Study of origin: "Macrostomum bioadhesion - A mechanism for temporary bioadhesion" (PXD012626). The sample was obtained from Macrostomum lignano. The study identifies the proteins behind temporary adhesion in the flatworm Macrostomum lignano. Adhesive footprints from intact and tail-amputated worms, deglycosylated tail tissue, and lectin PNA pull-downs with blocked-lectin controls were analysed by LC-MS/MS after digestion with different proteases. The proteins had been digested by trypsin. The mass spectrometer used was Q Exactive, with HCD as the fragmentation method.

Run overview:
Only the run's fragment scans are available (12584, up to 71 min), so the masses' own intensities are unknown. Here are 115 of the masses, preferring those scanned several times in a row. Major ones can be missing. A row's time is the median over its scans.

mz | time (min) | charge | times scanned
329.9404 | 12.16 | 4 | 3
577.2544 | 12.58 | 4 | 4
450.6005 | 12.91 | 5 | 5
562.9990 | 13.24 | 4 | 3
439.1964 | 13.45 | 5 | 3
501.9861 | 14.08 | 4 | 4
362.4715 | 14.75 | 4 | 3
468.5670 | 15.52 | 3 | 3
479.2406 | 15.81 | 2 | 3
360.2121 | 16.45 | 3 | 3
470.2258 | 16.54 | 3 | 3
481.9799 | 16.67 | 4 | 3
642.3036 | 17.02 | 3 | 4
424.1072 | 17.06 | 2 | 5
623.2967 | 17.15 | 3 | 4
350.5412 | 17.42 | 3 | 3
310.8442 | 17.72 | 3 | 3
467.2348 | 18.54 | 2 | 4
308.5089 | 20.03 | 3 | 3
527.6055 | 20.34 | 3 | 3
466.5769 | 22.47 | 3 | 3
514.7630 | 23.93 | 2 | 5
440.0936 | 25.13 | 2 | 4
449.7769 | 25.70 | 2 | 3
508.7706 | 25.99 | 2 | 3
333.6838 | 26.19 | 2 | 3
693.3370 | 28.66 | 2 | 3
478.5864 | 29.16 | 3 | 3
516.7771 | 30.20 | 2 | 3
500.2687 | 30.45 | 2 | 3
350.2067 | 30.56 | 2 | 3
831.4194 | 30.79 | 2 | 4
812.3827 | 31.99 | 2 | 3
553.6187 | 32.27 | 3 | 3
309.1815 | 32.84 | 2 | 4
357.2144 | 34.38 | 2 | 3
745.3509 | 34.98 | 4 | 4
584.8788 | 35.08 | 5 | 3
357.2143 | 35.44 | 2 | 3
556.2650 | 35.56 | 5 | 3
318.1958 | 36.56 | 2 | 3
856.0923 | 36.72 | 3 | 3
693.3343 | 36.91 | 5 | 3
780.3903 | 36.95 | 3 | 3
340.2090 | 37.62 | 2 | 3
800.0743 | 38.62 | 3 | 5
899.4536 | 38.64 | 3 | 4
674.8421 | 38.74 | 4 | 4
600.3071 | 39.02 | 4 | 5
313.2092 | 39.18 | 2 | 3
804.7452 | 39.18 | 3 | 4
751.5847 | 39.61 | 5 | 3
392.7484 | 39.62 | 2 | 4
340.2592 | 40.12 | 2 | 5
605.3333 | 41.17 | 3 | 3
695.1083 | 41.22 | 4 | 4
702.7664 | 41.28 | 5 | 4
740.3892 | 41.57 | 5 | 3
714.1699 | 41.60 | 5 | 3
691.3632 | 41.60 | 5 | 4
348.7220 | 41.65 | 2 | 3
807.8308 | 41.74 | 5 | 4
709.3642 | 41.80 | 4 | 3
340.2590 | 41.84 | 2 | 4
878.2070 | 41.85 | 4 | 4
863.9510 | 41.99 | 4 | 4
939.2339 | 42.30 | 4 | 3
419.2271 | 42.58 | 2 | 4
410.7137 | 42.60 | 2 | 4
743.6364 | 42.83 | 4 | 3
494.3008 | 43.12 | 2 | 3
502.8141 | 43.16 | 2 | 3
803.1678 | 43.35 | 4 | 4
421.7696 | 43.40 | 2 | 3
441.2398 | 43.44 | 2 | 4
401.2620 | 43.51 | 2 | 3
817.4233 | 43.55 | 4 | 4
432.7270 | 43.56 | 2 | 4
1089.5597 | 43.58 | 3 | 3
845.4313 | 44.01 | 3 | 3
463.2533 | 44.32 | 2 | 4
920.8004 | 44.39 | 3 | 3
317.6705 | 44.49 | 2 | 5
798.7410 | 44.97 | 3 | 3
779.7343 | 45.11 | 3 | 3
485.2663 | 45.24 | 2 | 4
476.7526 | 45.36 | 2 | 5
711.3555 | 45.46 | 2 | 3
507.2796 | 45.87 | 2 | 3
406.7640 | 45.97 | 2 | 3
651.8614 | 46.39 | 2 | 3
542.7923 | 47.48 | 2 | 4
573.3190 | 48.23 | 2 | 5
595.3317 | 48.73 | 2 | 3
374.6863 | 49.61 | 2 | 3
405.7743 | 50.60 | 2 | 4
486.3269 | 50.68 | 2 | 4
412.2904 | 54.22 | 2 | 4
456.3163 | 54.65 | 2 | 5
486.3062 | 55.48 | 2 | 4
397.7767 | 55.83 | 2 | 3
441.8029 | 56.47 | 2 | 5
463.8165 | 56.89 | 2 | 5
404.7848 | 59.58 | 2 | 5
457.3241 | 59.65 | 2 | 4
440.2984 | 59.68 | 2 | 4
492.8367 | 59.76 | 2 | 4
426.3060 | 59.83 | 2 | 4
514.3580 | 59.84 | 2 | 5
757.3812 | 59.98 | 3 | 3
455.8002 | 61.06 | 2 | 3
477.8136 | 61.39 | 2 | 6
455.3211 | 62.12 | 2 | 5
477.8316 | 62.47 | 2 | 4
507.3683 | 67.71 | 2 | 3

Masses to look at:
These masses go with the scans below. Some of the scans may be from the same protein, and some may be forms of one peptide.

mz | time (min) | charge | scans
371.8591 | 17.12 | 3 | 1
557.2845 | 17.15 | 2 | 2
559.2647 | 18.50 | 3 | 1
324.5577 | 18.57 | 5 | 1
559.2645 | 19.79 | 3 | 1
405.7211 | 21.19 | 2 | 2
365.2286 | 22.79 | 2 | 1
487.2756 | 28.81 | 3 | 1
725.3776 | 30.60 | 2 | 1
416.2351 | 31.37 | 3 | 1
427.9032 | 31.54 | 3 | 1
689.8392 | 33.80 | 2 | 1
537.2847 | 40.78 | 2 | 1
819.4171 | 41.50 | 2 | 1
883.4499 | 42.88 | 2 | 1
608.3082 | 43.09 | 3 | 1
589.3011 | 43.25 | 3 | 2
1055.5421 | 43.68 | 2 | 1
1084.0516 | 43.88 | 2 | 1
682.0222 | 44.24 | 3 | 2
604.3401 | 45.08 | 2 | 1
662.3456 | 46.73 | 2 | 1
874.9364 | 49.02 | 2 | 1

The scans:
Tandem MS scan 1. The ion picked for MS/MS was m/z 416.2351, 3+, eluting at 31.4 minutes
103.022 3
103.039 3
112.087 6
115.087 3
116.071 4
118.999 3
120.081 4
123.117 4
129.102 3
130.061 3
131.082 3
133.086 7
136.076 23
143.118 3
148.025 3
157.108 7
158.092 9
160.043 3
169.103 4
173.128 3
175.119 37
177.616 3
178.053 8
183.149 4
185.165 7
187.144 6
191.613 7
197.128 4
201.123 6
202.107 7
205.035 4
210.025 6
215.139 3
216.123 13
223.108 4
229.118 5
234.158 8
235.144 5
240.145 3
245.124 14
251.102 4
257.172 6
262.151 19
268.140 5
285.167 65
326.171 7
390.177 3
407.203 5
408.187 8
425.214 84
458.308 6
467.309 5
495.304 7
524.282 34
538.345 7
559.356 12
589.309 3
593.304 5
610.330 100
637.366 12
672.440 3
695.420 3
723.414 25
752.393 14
Top hit: RQPLDLVYSR, near certain, 99%
From: Vitellogenin domain-containing protein (A0A1I8JCU4)
Peaks accounted for: y1 = 175.119; y2 = 262.151; y3 = 425.214; y4 = 524.282; y5 = 637.366; y6 = 752.393; b2 = 285.167; b3^2 = 191.613; b4 = 495.304; b5 = 610.330; b6 = 723.414; y1-18 = 157.108; y1-17 = 158.092; y2-17 = 245.124; y3-18 = 407.203; y3-17 = 408.187; b2-17 = 268.140; b5-17 = 593.304; a2 = 257.172; a4 = 467.309; a6 = 695.420; int(LD-28) = 201.123; int(YS-28) = 223.108; int(LD) = 229.118; int(YS) = 251.102; int(PLD) = 326.171; Imm-R-17 = 112.087; Imm-Y = 136.076

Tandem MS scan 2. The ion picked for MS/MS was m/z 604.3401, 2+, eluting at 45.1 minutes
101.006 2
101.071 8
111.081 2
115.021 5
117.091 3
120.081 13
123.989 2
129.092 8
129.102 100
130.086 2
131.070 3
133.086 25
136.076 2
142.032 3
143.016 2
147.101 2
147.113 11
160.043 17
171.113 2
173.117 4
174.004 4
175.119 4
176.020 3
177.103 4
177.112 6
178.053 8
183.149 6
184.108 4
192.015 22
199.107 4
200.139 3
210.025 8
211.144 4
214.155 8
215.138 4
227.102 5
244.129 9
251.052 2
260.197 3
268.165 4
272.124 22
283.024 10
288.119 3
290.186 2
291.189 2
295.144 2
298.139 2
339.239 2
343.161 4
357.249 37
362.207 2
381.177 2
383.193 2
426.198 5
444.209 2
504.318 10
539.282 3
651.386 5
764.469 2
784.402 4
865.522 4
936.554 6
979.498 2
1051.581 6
Top hit: [Carbamidomethyl]-VDATLFFPLK, very likely, 90%
From: Vitellogenin domain-containing protein (A0A1I8JCU4)
Peaks accounted for: y1 = 147.113; y2 = 260.197; y3 = 357.249; y4 = 504.318; y5 = 651.386; y6 = 764.469; y7 = 865.522; y8 = 936.554; y9 = 1051.581; b2 = 272.124; b3 = 343.161; b4 = 444.209; y1-17 = 130.086; y3-18 = 339.239; b4-18 = 426.198; b5-18 = 539.282; a1 = 129.102; a2 = 244.129; int(PL-28) = 183.149; int(PL) = 211.144; int(TL) = 215.138; int(DAT) = 288.119; int(FF) = 295.144; int(TLF) = 362.207; Imm-F = 120.081

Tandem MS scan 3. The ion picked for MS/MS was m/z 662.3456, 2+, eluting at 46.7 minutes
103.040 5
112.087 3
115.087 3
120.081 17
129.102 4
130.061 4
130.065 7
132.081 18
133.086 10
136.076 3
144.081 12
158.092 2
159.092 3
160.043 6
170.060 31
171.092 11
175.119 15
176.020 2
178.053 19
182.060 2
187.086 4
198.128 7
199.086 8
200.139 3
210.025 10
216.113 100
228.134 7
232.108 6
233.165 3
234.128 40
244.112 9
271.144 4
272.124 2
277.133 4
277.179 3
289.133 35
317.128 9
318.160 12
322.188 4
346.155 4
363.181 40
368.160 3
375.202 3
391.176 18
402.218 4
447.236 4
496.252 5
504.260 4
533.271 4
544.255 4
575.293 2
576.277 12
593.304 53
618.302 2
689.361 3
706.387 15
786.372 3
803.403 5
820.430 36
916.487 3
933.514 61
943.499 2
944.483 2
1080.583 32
Top hit: [Carbamidomethyl]-WFLNLPSSFR, very likely, 90%
From: Vitellogenin domain-containing protein (A0A1I8JCU4)
Peaks accounted for: y1 = 175.119; y2 = 322.188; y4 = 496.252; y5 = 593.304; y6 = 706.387; y7 = 820.430; y8 = 933.514; y9 = 1080.583; b2 = 391.176; b3 = 504.260; b4 = 618.302; y1-17 = 158.092; y5-18 = 575.293; y5-17 = 576.277; y6-17 = 689.361; y7-17 = 803.403; y8-17 = 916.487; a1 = 216.113; a2 = 363.181; int(LN-28) = 200.139; int(LN) = 228.134; int(PSS) = 272.124; int(FLN) = 375.202; Imm-R-17 = 112.087; Imm-F = 120.081; Imm-W = 159.092

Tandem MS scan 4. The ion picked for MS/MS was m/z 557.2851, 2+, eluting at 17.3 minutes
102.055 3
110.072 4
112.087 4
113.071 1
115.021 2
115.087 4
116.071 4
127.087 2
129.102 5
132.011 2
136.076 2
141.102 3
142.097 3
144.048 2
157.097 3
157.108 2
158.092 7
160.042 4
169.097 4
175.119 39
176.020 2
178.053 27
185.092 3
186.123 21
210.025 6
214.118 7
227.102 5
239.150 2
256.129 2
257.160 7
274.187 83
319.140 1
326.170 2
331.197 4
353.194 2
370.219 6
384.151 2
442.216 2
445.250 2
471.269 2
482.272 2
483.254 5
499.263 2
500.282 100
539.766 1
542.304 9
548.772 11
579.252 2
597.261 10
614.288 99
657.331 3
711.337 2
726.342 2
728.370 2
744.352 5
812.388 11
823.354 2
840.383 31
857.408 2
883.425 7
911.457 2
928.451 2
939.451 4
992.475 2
Top hit: NVREDPEVR, near certain, 99%
From: Vitellogenin domain-containing protein (A0A1I8JCU4)
Peaks accounted for: y1 = 175.119; y2 = 274.187; y4 = 500.282; y6 = 744.352; b2 = 214.118; b3 = 370.219; b4 = 499.263; b5 = 614.288; b6 = 711.337; b7 = 840.383; b8 = 939.451; y1-18 = 157.108; y1-17 = 158.092; y2-17 = 257.160; y4-18 = 482.272; y4-17 = 483.254; y6-18 = 726.342; y7-17 = 883.425; y7-17^2 = 442.216; b3-17 = 353.194; b5-17 = 597.261; b7-17 = 823.354; a2 = 186.123; a4 = 471.269; a7 = 812.388; a8 = 911.457; parent-17^2 = 548.772; int(PE) = 227.102; int(PEV) = 326.170; Imm-E = 102.055; Imm-R-17 = 112.087

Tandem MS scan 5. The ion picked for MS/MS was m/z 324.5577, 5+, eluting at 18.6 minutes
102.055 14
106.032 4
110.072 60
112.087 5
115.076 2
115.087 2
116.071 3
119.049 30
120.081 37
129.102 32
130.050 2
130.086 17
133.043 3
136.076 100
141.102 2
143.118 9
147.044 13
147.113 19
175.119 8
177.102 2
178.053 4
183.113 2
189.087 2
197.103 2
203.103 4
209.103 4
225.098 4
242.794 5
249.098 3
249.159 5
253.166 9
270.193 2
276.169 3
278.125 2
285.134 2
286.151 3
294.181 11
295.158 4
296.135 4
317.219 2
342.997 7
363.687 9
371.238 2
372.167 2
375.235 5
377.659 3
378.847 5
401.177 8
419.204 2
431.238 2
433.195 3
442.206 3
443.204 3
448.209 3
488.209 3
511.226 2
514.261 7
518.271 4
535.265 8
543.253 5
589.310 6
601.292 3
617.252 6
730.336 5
Top hit: YIREDSEHASHFK, near certain, 99%
From: Vitellogenin domain-containing protein (A0A1I8JCU4)
Peaks accounted for: y1 = 147.113; y2 = 294.181; y3 = 431.238; y4 = 518.271; y5 = 589.310; y5^2 = 295.158; y6^2 = 363.687; y6^3 = 242.794; y11^3 = 448.209; y1-18 = 129.102; y1-17 = 130.086; y2-18 = 276.169; y5-18^2 = 286.151; y7-18^2 = 419.204; a2 = 249.159; int(SH-28) = 197.103; int(HA) = 209.103; int(SH) = 225.098; int(IR) = 270.193; int(HAS-18) = 278.125; int(HF) = 285.134; int(HAS) = 296.135; int(SHF) = 372.167; int(RED) = 401.177; int(HASH) = 433.195; int(ASHF) = 443.204; int(REDS) = 488.209; int(IRED) = 514.261; Imm-E = 102.055; Imm-H = 110.072; Imm-R-17 = 112.087; Imm-F = 120.081; Imm-Y = 136.076

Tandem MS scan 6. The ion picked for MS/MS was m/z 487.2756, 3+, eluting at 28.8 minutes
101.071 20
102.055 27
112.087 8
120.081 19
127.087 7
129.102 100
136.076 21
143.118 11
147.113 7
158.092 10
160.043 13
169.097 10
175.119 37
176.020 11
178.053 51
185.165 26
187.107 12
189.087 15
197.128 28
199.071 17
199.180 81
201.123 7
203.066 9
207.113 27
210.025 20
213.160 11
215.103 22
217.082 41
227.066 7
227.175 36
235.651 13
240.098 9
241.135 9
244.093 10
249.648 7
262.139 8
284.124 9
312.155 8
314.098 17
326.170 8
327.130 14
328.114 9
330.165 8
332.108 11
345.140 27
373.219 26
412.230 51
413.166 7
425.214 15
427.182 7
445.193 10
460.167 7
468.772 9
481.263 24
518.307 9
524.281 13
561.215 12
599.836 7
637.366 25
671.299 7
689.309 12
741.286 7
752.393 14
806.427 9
Against scan 1, the neutral mass is about 213.12 Da heavier. Recurring here: that scan's y1, y3, y4, y5 and y6.
Top hit: [Carbamidomethyl]-RRQPLDLVYSR, toss-up, 60%; else something unlisted, toss-up, 40%
From: Vitellogenin domain-containing protein (A0A1I8JCU4), if the peptide is right
Peaks accounted for: y1 = 175.119; y3 = 425.214; y4 = 524.281; y5 = 637.366; y6 = 752.393; b3^2 = 249.648; b6^2 = 412.230; b7^2 = 468.772; b8^2 = 518.307; b9^2 = 599.836; y1-17 = 158.092; b3-17^2 = 241.135; b6-17 = 806.427; int(PLD) = 326.170; Imm-Q = 101.071; Imm-R-17 = 112.087; Imm-Y = 136.076

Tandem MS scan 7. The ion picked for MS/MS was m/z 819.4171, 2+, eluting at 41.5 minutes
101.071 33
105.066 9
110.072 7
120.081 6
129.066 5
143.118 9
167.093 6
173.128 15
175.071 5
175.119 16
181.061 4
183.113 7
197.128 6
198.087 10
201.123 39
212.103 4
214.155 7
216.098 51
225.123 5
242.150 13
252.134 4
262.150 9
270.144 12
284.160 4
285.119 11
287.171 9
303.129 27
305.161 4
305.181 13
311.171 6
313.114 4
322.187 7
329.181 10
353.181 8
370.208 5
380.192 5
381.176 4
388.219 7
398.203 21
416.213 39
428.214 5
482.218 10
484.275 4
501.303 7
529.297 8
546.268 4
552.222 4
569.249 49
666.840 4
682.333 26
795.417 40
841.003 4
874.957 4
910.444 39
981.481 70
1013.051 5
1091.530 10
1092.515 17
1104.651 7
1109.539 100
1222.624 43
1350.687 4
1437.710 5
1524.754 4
Top hit: ISSQIQADLISC[Carbamidomethyl]FR, near certain, 99%
From: Vitellogenin domain-containing protein (A0A1I8JCU4)
Peaks accounted for: y1 = 175.119; y2 = 322.187; y3 = 482.218; y4 = 569.249; y5 = 682.333; y6 = 795.417; y7 = 910.444; y8 = 981.481; y9 = 1109.539; y10 = 1222.624; y11 = 1350.687; y12 = 1437.710; y13 = 1524.754; b2 = 201.123; b4 = 416.213; b5 = 529.297; y2-17 = 305.161; y4-17 = 552.222; y9-18 = 1091.530; y9-17 = 1092.515; y9-18^2 = 546.268; y11-18^2 = 666.840; b2-18 = 183.113; b3-18 = 270.144; b4-18 = 398.203; a2 = 173.128; a4 = 388.219; a5 = 501.303; int(SS) = 175.071; int(SQ-18) = 198.087; int(QI-28) = 214.155; int(SQ) = 216.098; int(QI) = 242.150; int(SSQ-18) = 285.119; int(SSQ) = 303.129; int(SQI-18) = 311.171; int(SQI) = 329.181; int(QIQ) = 370.208; int(IQAD) = 428.214; Imm-Q = 101.071; Imm-F = 120.081

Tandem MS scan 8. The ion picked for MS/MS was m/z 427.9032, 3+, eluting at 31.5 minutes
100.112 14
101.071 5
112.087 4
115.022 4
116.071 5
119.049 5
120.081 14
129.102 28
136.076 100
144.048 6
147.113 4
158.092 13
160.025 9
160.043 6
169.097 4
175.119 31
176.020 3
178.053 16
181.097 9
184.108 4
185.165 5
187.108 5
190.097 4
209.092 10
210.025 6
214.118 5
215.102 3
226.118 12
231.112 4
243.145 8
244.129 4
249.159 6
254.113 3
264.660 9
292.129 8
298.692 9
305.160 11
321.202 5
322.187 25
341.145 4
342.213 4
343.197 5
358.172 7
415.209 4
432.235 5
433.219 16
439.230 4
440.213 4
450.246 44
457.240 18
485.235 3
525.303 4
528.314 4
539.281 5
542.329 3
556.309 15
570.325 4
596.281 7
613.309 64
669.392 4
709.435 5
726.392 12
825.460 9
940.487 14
Top hit: VNKDVLYQFR, near certain, 99%
From: Vitellogenin domain-containing protein (A0A1I8JCU4)
Peaks accounted for: y1 = 175.119; y2 = 322.187; y3 = 450.246; y4 = 613.309; y5 = 726.392; y6 = 825.460; y7 = 940.487; b2 = 214.118; b3 = 342.213; b4 = 457.240; b5 = 556.309; b6 = 669.392; y1-17 = 158.092; y2-17 = 305.160; y3-18 = 432.235; y3-17 = 433.219; y4-17 = 596.281; b4-18 = 439.230; b4-17 = 440.213; b5-17 = 539.281; a5 = 528.314; int(DV-28) = 187.108; int(DV) = 215.102; int(NK) = 243.145; int(KD) = 244.129; int(YQ) = 292.129; int(KDV) = 343.197; int(NKD) = 358.172; Imm-Q = 101.071; Imm-R-17 = 112.087; Imm-F = 120.081; Imm-Y = 136.076

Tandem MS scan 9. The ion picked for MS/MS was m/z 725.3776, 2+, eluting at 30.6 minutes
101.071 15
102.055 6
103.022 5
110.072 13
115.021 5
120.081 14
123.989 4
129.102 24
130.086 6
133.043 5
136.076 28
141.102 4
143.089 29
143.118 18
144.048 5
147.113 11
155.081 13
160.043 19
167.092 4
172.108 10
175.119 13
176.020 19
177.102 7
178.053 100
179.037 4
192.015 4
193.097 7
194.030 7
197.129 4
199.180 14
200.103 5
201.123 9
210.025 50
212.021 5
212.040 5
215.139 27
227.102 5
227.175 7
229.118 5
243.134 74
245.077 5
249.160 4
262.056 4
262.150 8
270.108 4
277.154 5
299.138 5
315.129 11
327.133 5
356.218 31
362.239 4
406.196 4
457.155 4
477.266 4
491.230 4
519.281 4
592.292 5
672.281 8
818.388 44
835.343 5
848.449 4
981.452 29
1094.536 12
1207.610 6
Top hit: LEIIYPEDDSKK, near certain, 99%
From: Vitellogenin domain-containing protein (A0A1I8JCU4)
Peaks accounted for: y1 = 147.113; y3 = 362.239; y4 = 477.266; y5 = 592.292; y7 = 818.388; y8 = 981.452; y8^2 = 491.230; y9 = 1094.536; y10 = 1207.610; b2 = 243.134; b3 = 356.218; y1-18 = 129.102; y1-17 = 130.086; a2 = 215.139; int(PEDD) = 457.155; int(EIIY) = 519.281; int(PEDDSK) = 672.281; Imm-E = 102.055; Imm-Y = 136.076

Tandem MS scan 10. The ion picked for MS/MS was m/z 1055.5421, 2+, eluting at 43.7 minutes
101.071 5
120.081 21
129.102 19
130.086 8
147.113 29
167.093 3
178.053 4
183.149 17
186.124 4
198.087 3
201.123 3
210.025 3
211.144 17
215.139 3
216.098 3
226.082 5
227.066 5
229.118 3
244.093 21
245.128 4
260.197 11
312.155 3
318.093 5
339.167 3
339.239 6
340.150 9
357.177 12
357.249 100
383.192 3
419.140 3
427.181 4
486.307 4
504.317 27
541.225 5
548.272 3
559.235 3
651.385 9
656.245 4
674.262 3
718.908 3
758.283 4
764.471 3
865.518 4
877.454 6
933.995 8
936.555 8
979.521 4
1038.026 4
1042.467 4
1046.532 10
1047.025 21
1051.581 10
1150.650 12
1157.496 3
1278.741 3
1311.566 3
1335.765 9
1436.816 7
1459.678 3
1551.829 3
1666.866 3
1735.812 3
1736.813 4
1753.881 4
Relative to scan 2, the neutral mass is about 902.40 Da heavier. The peaks in common include scan 2's y2, y3, y4, y5, y6, y7, y8 and y9.
Top hit: QDLSDDTGKVDATLFFPLK, near certain, 99%
From: Vitellogenin domain-containing protein (A0A1I8JCU4)
Peaks accounted for: y1 = 147.113; y2 = 260.197; y3 = 357.249; y4 = 504.317; y5 = 651.385; y6 = 764.471; y7 = 865.518; y8 = 936.555; y9 = 1051.581; y10 = 1150.650; y11 = 1278.741; y12 = 1335.765; y13 = 1436.816; y13^2 = 718.908; y14 = 1551.829; y15 = 1666.866; y16^2 = 877.454; y17^2 = 933.995; b2 = 244.093; b3 = 357.177; b5 = 559.235; b6 = 674.262; b14 = 1459.678; y1-18 = 129.102; y1-17 = 130.086; y3-18 = 339.239; y4-18 = 486.307; b2-18 = 226.082; b2-17 = 227.066; b3-18 = 339.167; b3-17 = 340.150; b4-17 = 427.181; b5-18 = 541.225; b6-18 = 656.245; b7-17 = 758.283; b10-17 = 1042.467; b11-17 = 1157.496; b16-18 = 1735.812; b16-17 = 1736.813; a1 = 101.071; a2 = 216.098; parent-18^2 = 1046.532; parent-17^2 = 1047.025; int(PL-28) = 183.149; int(GK) = 186.124; int(LS) = 201.123; int(PL) = 211.144; int(TL) = 215.139; int(DL) = 229.118; int(FP) = 245.128; int(SDD) = 318.093; int(SDDT) = 419.140; Imm-F = 120.081

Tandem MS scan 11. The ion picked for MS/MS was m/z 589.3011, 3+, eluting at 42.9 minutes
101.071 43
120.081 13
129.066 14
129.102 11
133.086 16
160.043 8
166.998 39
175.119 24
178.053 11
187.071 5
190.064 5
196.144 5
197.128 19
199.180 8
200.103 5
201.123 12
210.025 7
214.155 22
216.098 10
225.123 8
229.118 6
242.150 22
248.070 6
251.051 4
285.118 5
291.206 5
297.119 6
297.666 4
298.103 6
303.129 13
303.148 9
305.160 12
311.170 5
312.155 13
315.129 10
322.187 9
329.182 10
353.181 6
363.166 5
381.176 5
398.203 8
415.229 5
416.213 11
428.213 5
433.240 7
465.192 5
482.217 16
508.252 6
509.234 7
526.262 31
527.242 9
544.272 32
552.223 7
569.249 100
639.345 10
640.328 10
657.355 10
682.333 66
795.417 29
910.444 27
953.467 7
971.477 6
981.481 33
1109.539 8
Against scan 7, this peptide measures about 128.06 Da heavier. Recurring here: scan 7's y2, y3, y4, y5, y6, y7, y8 and y9. Shifted by that mass: that scan's b2 to 329.182 (b3 here), b4 to 544.272 (b5 here), b5 to 657.355 (b6 here).
Top hit: QISSQIQADLISC[Carbamidomethyl]FR, near certain, 99%
From: Vitellogenin domain-containing protein (A0A1I8JCU4)
Peaks accounted for: y1 = 175.119; y2 = 322.187; y3 = 482.217; y4 = 569.249; y5 = 682.333; y6 = 795.417; y7 = 910.444; y8 = 981.481; y9 = 1109.539; b2 = 242.150; b3 = 329.182; b4 = 416.213; b5 = 544.272; b6 = 657.355; b9 = 971.477; y2-17 = 305.160; y3-17 = 465.192; y4-17 = 552.223; b2-17 = 225.123; b3-18 = 311.170; b3-17 = 312.155; b4-18 = 398.203; b5-18 = 526.262; b5-17 = 527.242; b6-18 = 639.345; b6-17 = 640.328; b9-18 = 953.467; a1 = 101.071; a2 = 214.155; int(AD) = 187.071; int(QA) = 200.103; int(IS) = 201.123; int(SQ) = 216.098; int(DL) = 229.118; int(SC[Carbamidomethyl]) = 248.070; int(SSQ-18) = 285.118; int(SSQ) = 303.129; int(QAD) = 315.129; int(IQAD) = 428.213; Imm-F = 120.081

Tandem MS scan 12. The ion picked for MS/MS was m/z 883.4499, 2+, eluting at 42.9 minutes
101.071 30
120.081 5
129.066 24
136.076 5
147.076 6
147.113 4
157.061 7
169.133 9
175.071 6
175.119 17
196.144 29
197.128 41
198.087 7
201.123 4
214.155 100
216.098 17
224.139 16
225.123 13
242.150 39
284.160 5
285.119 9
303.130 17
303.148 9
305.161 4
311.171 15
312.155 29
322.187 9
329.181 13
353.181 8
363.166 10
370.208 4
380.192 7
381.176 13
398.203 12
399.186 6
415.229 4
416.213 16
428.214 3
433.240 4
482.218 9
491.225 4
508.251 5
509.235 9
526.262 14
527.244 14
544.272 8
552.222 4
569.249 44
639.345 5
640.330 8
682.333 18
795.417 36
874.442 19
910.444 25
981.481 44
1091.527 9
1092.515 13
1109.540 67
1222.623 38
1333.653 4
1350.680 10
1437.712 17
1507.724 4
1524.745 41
Same neutral mass as scan 11, at another charge and at about the same time. Shared peaks include scan 11's y2, y3, y4, y5, y6, y7, y8 and y9.
Top hit: QISSQIQADLISC[Carbamidomethyl]FR, near certain, 99%
From: Vitellogenin domain-containing protein (A0A1I8JCU4)
Peaks accounted for: y1 = 175.119; y2 = 322.187; y3 = 482.218; y4 = 569.249; y5 = 682.333; y6 = 795.417; y7 = 910.444; y8 = 981.481; y9 = 1109.540; y10 = 1222.623; y11 = 1350.680; y12 = 1437.712; y13 = 1524.745; b2 = 242.150; b3 = 329.181; b4 = 416.213; b5 = 544.272; y2-17 = 305.161; y4-17 = 552.222; y9-18 = 1091.527; y9-17 = 1092.515; y11-17 = 1333.653; y13-17 = 1507.724; b2-18 = 224.139; b2-17 = 225.123; b3-18 = 311.171; b3-17 = 312.155; b4-18 = 398.203; b4-17 = 399.186; b5-18 = 526.262; b5-17 = 527.244; b6-18 = 639.345; b6-17 = 640.330; a1 = 101.071; a2 = 214.155; parent-18^2 = 874.442; int(SS-28) = 147.076; int(SS-18) = 157.061; int(SS) = 175.071; int(SQ-18) = 198.087; int(IS) = 201.123; int(SQ) = 216.098; int(SSQ-18) = 285.119; int(SSQ) = 303.130; int(QIQ) = 370.208; int(IQAD) = 428.214; Imm-F = 120.081

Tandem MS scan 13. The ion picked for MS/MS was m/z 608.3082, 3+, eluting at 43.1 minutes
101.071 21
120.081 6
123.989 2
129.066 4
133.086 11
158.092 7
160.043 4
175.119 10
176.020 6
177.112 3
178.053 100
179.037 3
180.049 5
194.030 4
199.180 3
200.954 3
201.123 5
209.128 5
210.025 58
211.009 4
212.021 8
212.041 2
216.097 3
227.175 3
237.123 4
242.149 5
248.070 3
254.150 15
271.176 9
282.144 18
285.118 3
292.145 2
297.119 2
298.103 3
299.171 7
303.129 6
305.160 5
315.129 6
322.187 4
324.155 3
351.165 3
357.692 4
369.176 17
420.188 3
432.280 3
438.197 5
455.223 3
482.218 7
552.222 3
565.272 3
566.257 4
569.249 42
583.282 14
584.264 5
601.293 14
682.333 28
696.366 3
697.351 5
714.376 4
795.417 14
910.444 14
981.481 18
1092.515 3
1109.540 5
Top hit: [Carbamidomethyl]-QISSQIQADLISC[Carbamidomethyl]FR, toss-up, 45%; else something unlisted, toss-up, 55%
From: Vitellogenin domain-containing protein (A0A1I8JCU4), if the peptide is right
Peaks accounted for: y1 = 175.119; y2 = 322.187; y3 = 482.218; y4 = 569.249; y5 = 682.333; y6 = 795.417; y7 = 910.444; y8 = 981.481; y9 = 1109.540; b2 = 299.171; b5 = 601.293; b6 = 714.376; y2-17 = 305.160; y4-17 = 552.222; y9-17 = 1092.515; b2-17 = 282.144; b3-17 = 369.176; b4-18 = 455.223; b5-18 = 583.282; b5-17 = 584.264; b6-18 = 696.366; b6-17 = 697.351; a1 = 158.092; a2 = 271.176; int(LI-28) = 199.180; int(IS) = 201.123; int(SQ) = 216.097; int(LI) = 227.175; int(QI) = 242.149; int(SC[Carbamidomethyl]) = 248.070; int(SSQ-18) = 285.118; int(SSQ) = 303.129; int(QAD) = 315.129; Imm-Q = 101.071; Imm-F = 120.081

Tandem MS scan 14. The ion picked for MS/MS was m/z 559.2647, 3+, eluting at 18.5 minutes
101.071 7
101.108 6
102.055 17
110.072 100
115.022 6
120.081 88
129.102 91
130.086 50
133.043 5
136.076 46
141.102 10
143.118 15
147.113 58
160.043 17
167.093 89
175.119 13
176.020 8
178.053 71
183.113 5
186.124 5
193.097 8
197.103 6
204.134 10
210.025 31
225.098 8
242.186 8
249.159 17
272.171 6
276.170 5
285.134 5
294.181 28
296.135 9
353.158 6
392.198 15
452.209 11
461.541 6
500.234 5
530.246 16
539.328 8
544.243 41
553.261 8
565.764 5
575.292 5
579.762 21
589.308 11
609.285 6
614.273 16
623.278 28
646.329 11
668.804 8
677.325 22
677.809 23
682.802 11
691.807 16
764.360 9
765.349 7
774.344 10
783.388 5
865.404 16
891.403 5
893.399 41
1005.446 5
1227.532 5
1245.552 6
Compared with scan 5, this peptide measures about 57.02 Da heavier. Shared peaks include scan 5's y1, y2 and y5. Shifted by that mass, divided by the ion's charge: that scan's y6^2 to 392.198.
Top hit: YIREDSEH[Carbamidomethyl]ASHFK, very likely, 90%
From: Vitellogenin domain-containing protein (A0A1I8JCU4)
Peaks accounted for: y1 = 147.113; y2 = 294.181; y5 = 589.308; y6 = 783.388; y6^2 = 392.198; y8^2 = 500.234; b5 = 677.325; b6 = 764.360; b7 = 893.399; b8^2 = 544.243; b9^2 = 579.762; b10 = 1245.552; b10^2 = 623.278; b11^2 = 691.807; y1-18 = 129.102; y1-17 = 130.086; y2-18 = 276.170; b10-18 = 1227.532; b10-18^2 = 614.273; b11-18^2 = 682.802; a2 = 249.159; a7 = 865.404; parent-18^3 = 553.261; int(SH-28) = 197.103; int(SH) = 225.098; int(HF) = 285.134; int(ASH) = 296.135; int(H[Carbamidomethyl]AS) = 353.158; Imm-K = 101.108; Imm-E = 102.055; Imm-H = 110.072; Imm-F = 120.081; Imm-Y = 136.076

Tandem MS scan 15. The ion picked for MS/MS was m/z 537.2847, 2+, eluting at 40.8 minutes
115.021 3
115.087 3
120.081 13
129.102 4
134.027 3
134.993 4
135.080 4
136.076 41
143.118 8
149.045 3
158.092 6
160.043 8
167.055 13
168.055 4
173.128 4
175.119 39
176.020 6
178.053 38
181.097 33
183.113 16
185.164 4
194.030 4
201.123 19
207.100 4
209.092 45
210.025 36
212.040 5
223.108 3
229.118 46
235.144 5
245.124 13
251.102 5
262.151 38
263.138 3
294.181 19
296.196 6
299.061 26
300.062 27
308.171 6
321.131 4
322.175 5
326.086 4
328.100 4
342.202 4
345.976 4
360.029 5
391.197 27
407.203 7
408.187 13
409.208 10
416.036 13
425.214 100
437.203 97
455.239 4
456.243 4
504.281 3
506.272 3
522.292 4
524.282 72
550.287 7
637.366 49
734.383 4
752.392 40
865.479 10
Relative to scan 1, the neutral mass is about 173.13 Da lighter. The peaks in common include scan 1's y1, y2, y3, y4, y5 and y6. Moved by the same mass: that scan's b4 to 322.175 (b3 here), b5 to 437.203 (b4 here), b6 to 550.287 (b5 here).
Top hit: [Gln->pyro-Glu]-QPLDLVYSR, near certain, 99%
From: Vitellogenin domain-containing protein (A0A1I8JCU4)
Peaks accounted for: y1 = 175.119; y2 = 262.151; y3 = 425.214; y4 = 524.282; y5 = 637.366; y6 = 752.392; y7 = 865.479; b2 = 209.092; b3 = 322.175; b4 = 437.203; b5 = 550.287; y1-17 = 158.092; y2-17 = 245.124; y3-18 = 407.203; y3-17 = 408.187; y4-18 = 506.272; y6-18 = 734.383; a2 = 181.097; a3 = 294.181; a4 = 409.208; a5 = 522.292; int(LD-28) = 201.123; int(YS-28) = 223.108; int(LD) = 229.118; int(VY-28) = 235.144; int(YS) = 251.102; int(VY) = 263.138; int(LDL) = 342.202; Imm-Y = 136.076

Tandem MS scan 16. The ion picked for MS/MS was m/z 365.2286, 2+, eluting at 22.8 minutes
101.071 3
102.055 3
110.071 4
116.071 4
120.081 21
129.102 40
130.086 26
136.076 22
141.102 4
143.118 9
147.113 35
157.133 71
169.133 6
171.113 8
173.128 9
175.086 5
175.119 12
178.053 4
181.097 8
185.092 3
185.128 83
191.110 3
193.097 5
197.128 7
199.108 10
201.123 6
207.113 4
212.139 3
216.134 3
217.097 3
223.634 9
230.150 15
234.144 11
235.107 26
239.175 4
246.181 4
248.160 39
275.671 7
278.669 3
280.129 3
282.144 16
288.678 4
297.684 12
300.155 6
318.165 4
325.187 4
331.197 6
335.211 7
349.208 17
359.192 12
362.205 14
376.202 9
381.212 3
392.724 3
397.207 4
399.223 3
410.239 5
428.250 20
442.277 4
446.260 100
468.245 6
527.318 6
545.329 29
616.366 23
Top hit: LAVPTTK, near certain, 99%
From: Vitellogenin domain-containing protein (A0A1I8JCU4)
Peaks accounted for: y1 = 147.113; y2 = 248.160; y3 = 349.208; y4 = 446.260; y4^2 = 223.634; y5 = 545.329; y6 = 616.366; b2 = 185.128; y1-18 = 129.102; y1-17 = 130.086; y2-18 = 230.150; y3-18 = 331.197; y4-18 = 428.250; y5-18 = 527.318; a2 = 157.133; int(AV-28) = 143.118; int(VP-28) = 169.133; int(AV) = 171.113; int(PT-18) = 181.097; int(VP) = 197.128; int(PT) = 199.108; int(PTT-18) = 282.144; int(PTT) = 300.155; int(VPTT) = 399.223

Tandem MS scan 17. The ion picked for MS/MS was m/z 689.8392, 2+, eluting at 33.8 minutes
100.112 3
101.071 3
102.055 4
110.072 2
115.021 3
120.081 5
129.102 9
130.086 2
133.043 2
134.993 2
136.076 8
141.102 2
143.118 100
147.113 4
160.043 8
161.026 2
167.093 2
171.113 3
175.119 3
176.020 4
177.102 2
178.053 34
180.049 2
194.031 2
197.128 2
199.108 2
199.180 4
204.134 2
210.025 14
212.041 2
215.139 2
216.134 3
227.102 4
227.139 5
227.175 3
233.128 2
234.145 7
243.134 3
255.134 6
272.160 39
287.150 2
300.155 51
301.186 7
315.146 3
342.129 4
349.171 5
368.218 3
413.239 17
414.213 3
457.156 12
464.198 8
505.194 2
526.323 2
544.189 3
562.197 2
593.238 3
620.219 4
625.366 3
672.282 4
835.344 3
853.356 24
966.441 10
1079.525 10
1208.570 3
Top hit: [Carbamidomethyl]-LEIIYPEDDSK, very likely, 90%
From: Vitellogenin domain-containing protein (A0A1I8JCU4)
Peaks accounted for: y1 = 147.113; y2 = 234.145; y3 = 349.171; y4 = 464.198; y5 = 593.238; y7 = 853.356; y8 = 966.441; y9 = 1079.525; y10 = 1208.570; b1 = 171.113; b2 = 300.155; b3 = 413.239; b4 = 526.323; y1-18 = 129.102; y1-17 = 130.086; y2-18 = 216.134; y6-18 = 672.282; y7-18 = 835.344; a1 = 143.118; a2 = 272.160; int(PE-28) = 199.108; int(II-28) = 199.180; int(EI-28) = 215.139; int(PE) = 227.102; int(II) = 227.175; int(EI) = 243.134; int(PED) = 342.129; int(PEDD) = 457.156; int(YPED) = 505.194; int(PEDDS) = 544.189; Imm-E = 102.055; Imm-Y = 136.076

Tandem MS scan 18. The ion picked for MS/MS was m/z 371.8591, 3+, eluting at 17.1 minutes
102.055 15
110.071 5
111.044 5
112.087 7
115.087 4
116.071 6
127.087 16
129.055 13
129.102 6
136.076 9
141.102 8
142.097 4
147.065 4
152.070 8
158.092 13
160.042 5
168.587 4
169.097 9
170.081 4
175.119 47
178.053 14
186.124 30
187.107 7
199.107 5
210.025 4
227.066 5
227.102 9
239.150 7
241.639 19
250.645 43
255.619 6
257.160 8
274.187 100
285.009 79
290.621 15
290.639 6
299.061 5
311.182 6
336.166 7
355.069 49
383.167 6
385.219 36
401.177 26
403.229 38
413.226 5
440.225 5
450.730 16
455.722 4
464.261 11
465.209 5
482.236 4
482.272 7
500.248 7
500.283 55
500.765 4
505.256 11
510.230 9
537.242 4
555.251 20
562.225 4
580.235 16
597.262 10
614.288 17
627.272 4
The same neutral mass as scan 4, at another charge and at about the same time. Recurring here: scan 4's b5, y1, y2 and y4.
Top hit: NVREDPEVR, near certain, 99%
From: Vitellogenin domain-containing protein (A0A1I8JCU4)
Peaks accounted for: y1 = 175.119; y2 = 274.187; y3 = 403.229; y4 = 500.283; y4^2 = 250.645; y7^2 = 450.730; b5 = 614.288; y1-17 = 158.092; y2-17 = 257.160; y3-18 = 385.219; y4-18 = 482.272; y4-18^2 = 241.639; b4-17 = 482.236; b5-17 = 597.262; a2 = 186.124; int(PE-28) = 199.107; int(PE) = 227.102; int(RED-18) = 383.167; int(RED) = 401.177; int(VRED) = 500.248; Imm-E = 102.055; Imm-R-17 = 112.087

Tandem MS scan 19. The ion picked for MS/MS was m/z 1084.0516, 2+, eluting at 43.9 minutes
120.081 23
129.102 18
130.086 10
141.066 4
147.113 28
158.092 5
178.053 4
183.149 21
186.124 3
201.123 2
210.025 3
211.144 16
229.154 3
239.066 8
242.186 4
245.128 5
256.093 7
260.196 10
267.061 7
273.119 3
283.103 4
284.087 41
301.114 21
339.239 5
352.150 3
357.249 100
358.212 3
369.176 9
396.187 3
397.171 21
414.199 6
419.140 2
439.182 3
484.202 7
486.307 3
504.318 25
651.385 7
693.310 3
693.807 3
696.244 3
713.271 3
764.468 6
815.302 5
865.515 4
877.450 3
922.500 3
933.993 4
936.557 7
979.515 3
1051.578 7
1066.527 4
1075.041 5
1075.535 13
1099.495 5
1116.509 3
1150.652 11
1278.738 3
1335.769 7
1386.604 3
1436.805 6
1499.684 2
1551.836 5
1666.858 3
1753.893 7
Compared with scan 10, this peptide measures about 57.02 Da heavier. The peaks in common include that scan's y10, y11, y12, y13, y14, y15, y16^2 and y17^2. Shifted by that mass: that scan's b2 to 301.114, b3 to 414.199.
Top hit: QD[Carbamidomethyl]LSDDTGKVDATLFFPLK, toss-up, 55%; else something unlisted, toss-up, 45%
From: Vitellogenin domain-containing protein (A0A1I8JCU4), if the peptide is right
Peaks accounted for: y1 = 147.113; y2 = 260.196; y3 = 357.249; y4 = 504.318; y5 = 651.385; y6 = 764.468; y7 = 865.515; y8 = 936.557; y9 = 1051.578; y10 = 1150.652; y11 = 1278.738; y12 = 1335.769; y13 = 1436.805; y14 = 1551.836; y15 = 1666.858; y16 = 1753.893; y16^2 = 877.450; y17^2 = 933.993; b2 = 301.114; b3 = 414.199; b10 = 1116.509; y1-18 = 129.102; y1-17 = 130.086; y2-18 = 242.186; y3-18 = 339.239; y4-18 = 486.307; b2-18 = 283.103; b2-17 = 284.087; b3-18 = 396.187; b3-17 = 397.171; b4-17 = 484.202; b6-18 = 713.271; b7-17 = 815.302; b10-17 = 1099.495; b13-17 = 1386.604; b13-18^2 = 693.310; b13-17^2 = 693.807; b14-17 = 1499.684; a2 = 273.119; parent-18^2 = 1075.041; parent-17^2 = 1075.535; int(PL-28) = 183.149; int(GK) = 186.124; int(LS) = 201.123; int(PL) = 211.144; int(FP) = 245.128; int(FPL) = 358.212; int(SDDT) = 419.140; Imm-F = 120.081

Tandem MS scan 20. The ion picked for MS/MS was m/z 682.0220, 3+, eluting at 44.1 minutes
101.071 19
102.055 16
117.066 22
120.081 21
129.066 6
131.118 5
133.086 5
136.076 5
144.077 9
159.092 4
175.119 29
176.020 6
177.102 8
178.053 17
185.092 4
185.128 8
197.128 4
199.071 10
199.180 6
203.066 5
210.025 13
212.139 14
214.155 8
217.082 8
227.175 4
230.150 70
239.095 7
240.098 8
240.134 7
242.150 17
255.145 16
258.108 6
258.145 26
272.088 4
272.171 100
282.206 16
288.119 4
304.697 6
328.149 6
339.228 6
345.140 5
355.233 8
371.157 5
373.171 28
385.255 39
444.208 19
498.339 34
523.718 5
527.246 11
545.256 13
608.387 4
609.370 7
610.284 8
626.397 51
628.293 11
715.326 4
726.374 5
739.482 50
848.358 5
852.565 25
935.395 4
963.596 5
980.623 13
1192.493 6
Top hit: [Carbamidomethyl]-SLDATTSDSEQLLQILPR, likely, 75%; else something unlisted, long shot, 25%
From: Vitellogenin domain-containing protein (A0A1I8JCU4), if the peptide is right
Peaks accounted for: y1 = 175.119; y2 = 272.171; y3 = 385.255; y4 = 498.339; y5 = 626.397; y6 = 739.482; y7 = 852.565; y8 = 980.623; b2 = 258.145; b3 = 373.171; b4 = 444.208; b5 = 545.256; b8 = 848.358; b9 = 935.395; b11 = 1192.493; y2-17 = 255.145; y5-17 = 609.370; y8-17 = 963.596; b2-18 = 240.134; b5-18 = 527.246; b6-18 = 628.293; b7-18 = 715.326; a1 = 117.066; a2 = 230.150; int(SE-18) = 199.071; int(LL-28) = 199.180; int(SD) = 203.066; int(QL-28) = 214.155; int(SE) = 217.082; int(LL) = 227.175; int(EQ-18) = 240.098; int(QL) = 242.150; int(EQ) = 258.108; int(DAT) = 288.119; int(SEQ) = 345.140; int(QLL) = 355.233; Imm-Q = 101.071; Imm-E = 102.055

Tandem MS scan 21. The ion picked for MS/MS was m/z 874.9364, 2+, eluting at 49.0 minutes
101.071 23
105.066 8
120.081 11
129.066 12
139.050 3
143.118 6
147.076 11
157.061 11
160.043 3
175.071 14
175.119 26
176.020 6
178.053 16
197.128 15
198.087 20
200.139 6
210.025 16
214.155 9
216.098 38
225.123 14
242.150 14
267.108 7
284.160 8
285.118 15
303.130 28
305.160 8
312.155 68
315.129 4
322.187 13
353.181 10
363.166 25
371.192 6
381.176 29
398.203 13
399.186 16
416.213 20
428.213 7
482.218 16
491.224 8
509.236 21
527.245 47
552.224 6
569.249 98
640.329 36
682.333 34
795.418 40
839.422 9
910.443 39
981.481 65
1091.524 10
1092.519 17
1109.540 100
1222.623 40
Compared with scan 11, the neutral mass is about 17.02 Da lighter. Shared peaks include that scan's y2, y3, y4, y5, y6, y7, y8 and y9. Shifted by that mass: that scan's b2 to 225.123, b3 to 312.155, b4 to 399.186, b5 to 527.245, b6 to 640.329.
Top hit: [Gln->pyro-Glu]-QISSQIQADLISC[Carbamidomethyl]FR, near certain, 99%
From: Vitellogenin domain-containing protein (A0A1I8JCU4)
Peaks accounted for: y1 = 175.119; y2 = 322.187; y3 = 482.218; y4 = 569.249; y5 = 682.333; y6 = 795.418; y7 = 910.443; y8 = 981.481; y9 = 1109.540; y10 = 1222.623; b2 = 225.123; b3 = 312.155; b4 = 399.186; b5 = 527.245; b6 = 640.329; b8 = 839.422; y2-17 = 305.160; y4-17 = 552.224; y9-18 = 1091.524; y9-17 = 1092.519; b4-18 = 381.176; b5-18 = 509.236; a2 = 197.128; a3 = 284.160; a4 = 371.192; int(SS-28) = 147.076; int(SS-18) = 157.061; int(SS) = 175.071; int(SQ-18) = 198.087; int(QI-28) = 214.155; int(SQ) = 216.098; int(QI) = 242.150; int(SSQ-18) = 285.118; int(SSQ) = 303.130; int(QAD) = 315.129; int(ISSQ) = 416.213; int(IQAD) = 428.213; Imm-Q = 101.071; Imm-F = 120.081

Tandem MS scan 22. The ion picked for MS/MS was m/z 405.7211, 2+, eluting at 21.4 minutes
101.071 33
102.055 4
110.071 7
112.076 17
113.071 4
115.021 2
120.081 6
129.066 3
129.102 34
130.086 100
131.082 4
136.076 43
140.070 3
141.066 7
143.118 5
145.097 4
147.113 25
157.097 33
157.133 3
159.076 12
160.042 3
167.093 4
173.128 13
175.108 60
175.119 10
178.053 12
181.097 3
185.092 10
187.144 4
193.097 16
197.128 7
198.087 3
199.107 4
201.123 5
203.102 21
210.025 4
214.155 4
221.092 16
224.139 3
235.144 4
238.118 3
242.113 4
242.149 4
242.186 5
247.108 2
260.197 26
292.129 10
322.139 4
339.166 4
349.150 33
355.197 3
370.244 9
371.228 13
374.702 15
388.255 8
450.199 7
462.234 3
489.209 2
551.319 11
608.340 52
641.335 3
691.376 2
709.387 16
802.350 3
Top hit: TTGYQLK, near certain, 99%
From: Vitellogenin domain-containing protein (A0A1I8JCU4)
Peaks accounted for: y1 = 147.113; y2 = 260.197; y3 = 388.255; y4 = 551.319; y5 = 608.340; y6 = 709.387; y6^2 = 355.197; b2 = 203.102; y1-18 = 129.102; y1-17 = 130.086; y2-18 = 242.186; y3-18 = 370.244; y3-17 = 371.228; y6-18 = 691.376; b2-18 = 185.092; b3-18 = 242.113; a2 = 175.108; int(TG-28) = 131.082; int(TG-18) = 141.066; int(TG) = 159.076; int(GY-28) = 193.097; int(QL-28) = 214.155; int(GY) = 221.092; int(QL) = 242.149; int(YQ) = 292.129; int(TGY) = 322.139; int(GYQ) = 349.150; int(TGYQ) = 450.199; int(GYQL) = 462.234; Imm-Q = 101.071; Imm-Y = 136.076

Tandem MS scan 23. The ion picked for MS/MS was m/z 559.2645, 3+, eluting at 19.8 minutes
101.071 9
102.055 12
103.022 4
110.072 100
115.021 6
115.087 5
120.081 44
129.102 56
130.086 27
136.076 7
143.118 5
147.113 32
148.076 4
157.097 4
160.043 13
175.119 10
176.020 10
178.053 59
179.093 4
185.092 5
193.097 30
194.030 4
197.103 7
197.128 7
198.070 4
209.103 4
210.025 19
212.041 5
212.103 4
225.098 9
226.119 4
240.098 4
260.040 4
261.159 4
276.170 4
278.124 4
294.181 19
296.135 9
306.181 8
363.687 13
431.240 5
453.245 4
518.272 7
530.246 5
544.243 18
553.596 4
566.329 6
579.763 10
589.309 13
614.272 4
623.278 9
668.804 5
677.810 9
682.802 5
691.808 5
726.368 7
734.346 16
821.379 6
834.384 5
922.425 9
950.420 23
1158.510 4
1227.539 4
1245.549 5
Same precursor as scan 14. A modification may sit on another residue here, which would move the fragments between the two sites. Shared peaks include scan 14's b8^2, b9^2, b10, b10^2, b11^2, y1, y2 and y5.
Top hit: [Carbamidomethyl]-YIREDSEHASHFK, toss-up, 55%; else YIRE[Carbamidomethyl]DSEHASHFK, long shot, 5%; else YIRED[Carbamidomethyl]SEHASHFK, long shot, 5%; else something unlisted, long shot, 35%
From: Vitellogenin domain-containing protein (A0A1I8JCU4), if the peptide is right
Fragments explained for the leading candidate: y1 = 147.113; y2 = 294.181; y3 = 431.240; y4 = 518.272; y5 = 589.309; y6 = 726.368; y6^2 = 363.687; b5 = 734.346; b6 = 821.379; b7 = 950.420; b8^2 = 544.243; b9 = 1158.510; b9^2 = 579.763; b10 = 1245.549; b10^2 = 623.278; b11^2 = 691.808; y1-18 = 129.102; y1-17 = 130.086; y2-18 = 276.170; b10-18 = 1227.539; b10-18^2 = 614.272; b11-18^2 = 682.802; a1 = 193.097; a2 = 306.181; a7 = 922.425; int(SH-28) = 197.103; int(HA) = 209.103; int(SH) = 225.098; int(HAS-18) = 278.124; int(HAS) = 296.135; Imm-E = 102.055; Imm-H = 110.072; Imm-F = 120.081; Imm-Y = 136.076

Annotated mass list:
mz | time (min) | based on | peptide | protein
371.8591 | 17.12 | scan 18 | NVREDPEVR | Vitellogenin domain-containing protein (A0A1I8JCU4)
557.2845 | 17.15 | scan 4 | NVREDPEVR | Vitellogenin domain-containing protein (A0A1I8JCU4)
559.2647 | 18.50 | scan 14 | YIREDSEH[Carbamidomethyl]ASHFK | Vitellogenin domain-containing protein (A0A1I8JCU4)
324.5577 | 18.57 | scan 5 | YIREDSEHASHFK | Vitellogenin domain-containing protein (A0A1I8JCU4)
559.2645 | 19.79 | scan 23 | [Carbamidomethyl]-YIREDSEHASHFK (uncertain) | Vitellogenin domain-containing protein (A0A1I8JCU4), if the peptide is right
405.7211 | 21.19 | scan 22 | TTGYQLK | Vitellogenin domain-containing protein (A0A1I8JCU4)
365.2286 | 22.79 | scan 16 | LAVPTTK | Vitellogenin domain-containing protein (A0A1I8JCU4)
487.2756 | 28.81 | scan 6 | [Carbamidomethyl]-RRQPLDLVYSR (uncertain) | Vitellogenin domain-containing protein (A0A1I8JCU4), if the peptide is right
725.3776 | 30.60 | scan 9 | LEIIYPEDDSKK | Vitellogenin domain-containing protein (A0A1I8JCU4)
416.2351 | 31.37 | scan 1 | RQPLDLVYSR | Vitellogenin domain-containing protein (A0A1I8JCU4)
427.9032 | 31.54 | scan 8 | VNKDVLYQFR | Vitellogenin domain-containing protein (A0A1I8JCU4)
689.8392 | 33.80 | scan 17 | [Carbamidomethyl]-LEIIYPEDDSK | Vitellogenin domain-containing protein (A0A1I8JCU4)
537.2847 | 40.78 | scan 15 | [Gln->pyro-Glu]-QPLDLVYSR | Vitellogenin domain-containing protein (A0A1I8JCU4)
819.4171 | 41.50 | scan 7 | ISSQIQADLISC[Carbamidomethyl]FR | Vitellogenin domain-containing protein (A0A1I8JCU4)
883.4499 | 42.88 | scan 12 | QISSQIQADLISC[Carbamidomethyl]FR | Vitellogenin domain-containing protein (A0A1I8JCU4)
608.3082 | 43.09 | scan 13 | [Carbamidomethyl]-QISSQIQADLISC[Carbamidomethyl]FR (only a guess) | Vitellogenin domain-containing protein (A0A1I8JCU4), if the peptide is right
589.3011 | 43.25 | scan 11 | QISSQIQADLISC[Carbamidomethyl]FR | Vitellogenin domain-containing protein (A0A1I8JCU4)
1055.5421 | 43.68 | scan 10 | QDLSDDTGKVDATLFFPLK | Vitellogenin domain-containing protein (A0A1I8JCU4)
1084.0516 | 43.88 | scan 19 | QD[Carbamidomethyl]LSDDTGKVDATLFFPLK (uncertain) | Vitellogenin domain-containing protein (A0A1I8JCU4), if the peptide is right
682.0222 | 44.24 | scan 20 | [Carbamidomethyl]-SLDATTSDSEQLLQILPR (uncertain) | Vitellogenin domain-containing protein (A0A1I8JCU4), if the peptide is right
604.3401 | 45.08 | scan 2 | [Carbamidomethyl]-VDATLFFPLK | Vitellogenin domain-containing protein (A0A1I8JCU4)
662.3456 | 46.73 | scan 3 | [Carbamidomethyl]-WFLNLPSSFR | Vitellogenin domain-containing protein (A0A1I8JCU4)
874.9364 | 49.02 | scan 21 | [Gln->pyro-Glu]-QISSQIQADLISC[Carbamidomethyl]FR | Vitellogenin domain-containing protein (A0A1I8JCU4)

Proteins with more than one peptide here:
- Scans 1, 2, 3, 4, 5, 7, 8, 9, 10, 11, 12, 14, 15, 16, 17, 18, 21 and 22: 14 peptides of Vitellogenin domain-containing protein (A0A1I8JCU4). These scans cover residues 637-673, 742-751, 948-966, 992-1001, 1018-1024, 1133-1144 and 1192-1208 of its 2081 residues. Scans 6, 13, 19, 20 and 23 may belong here too.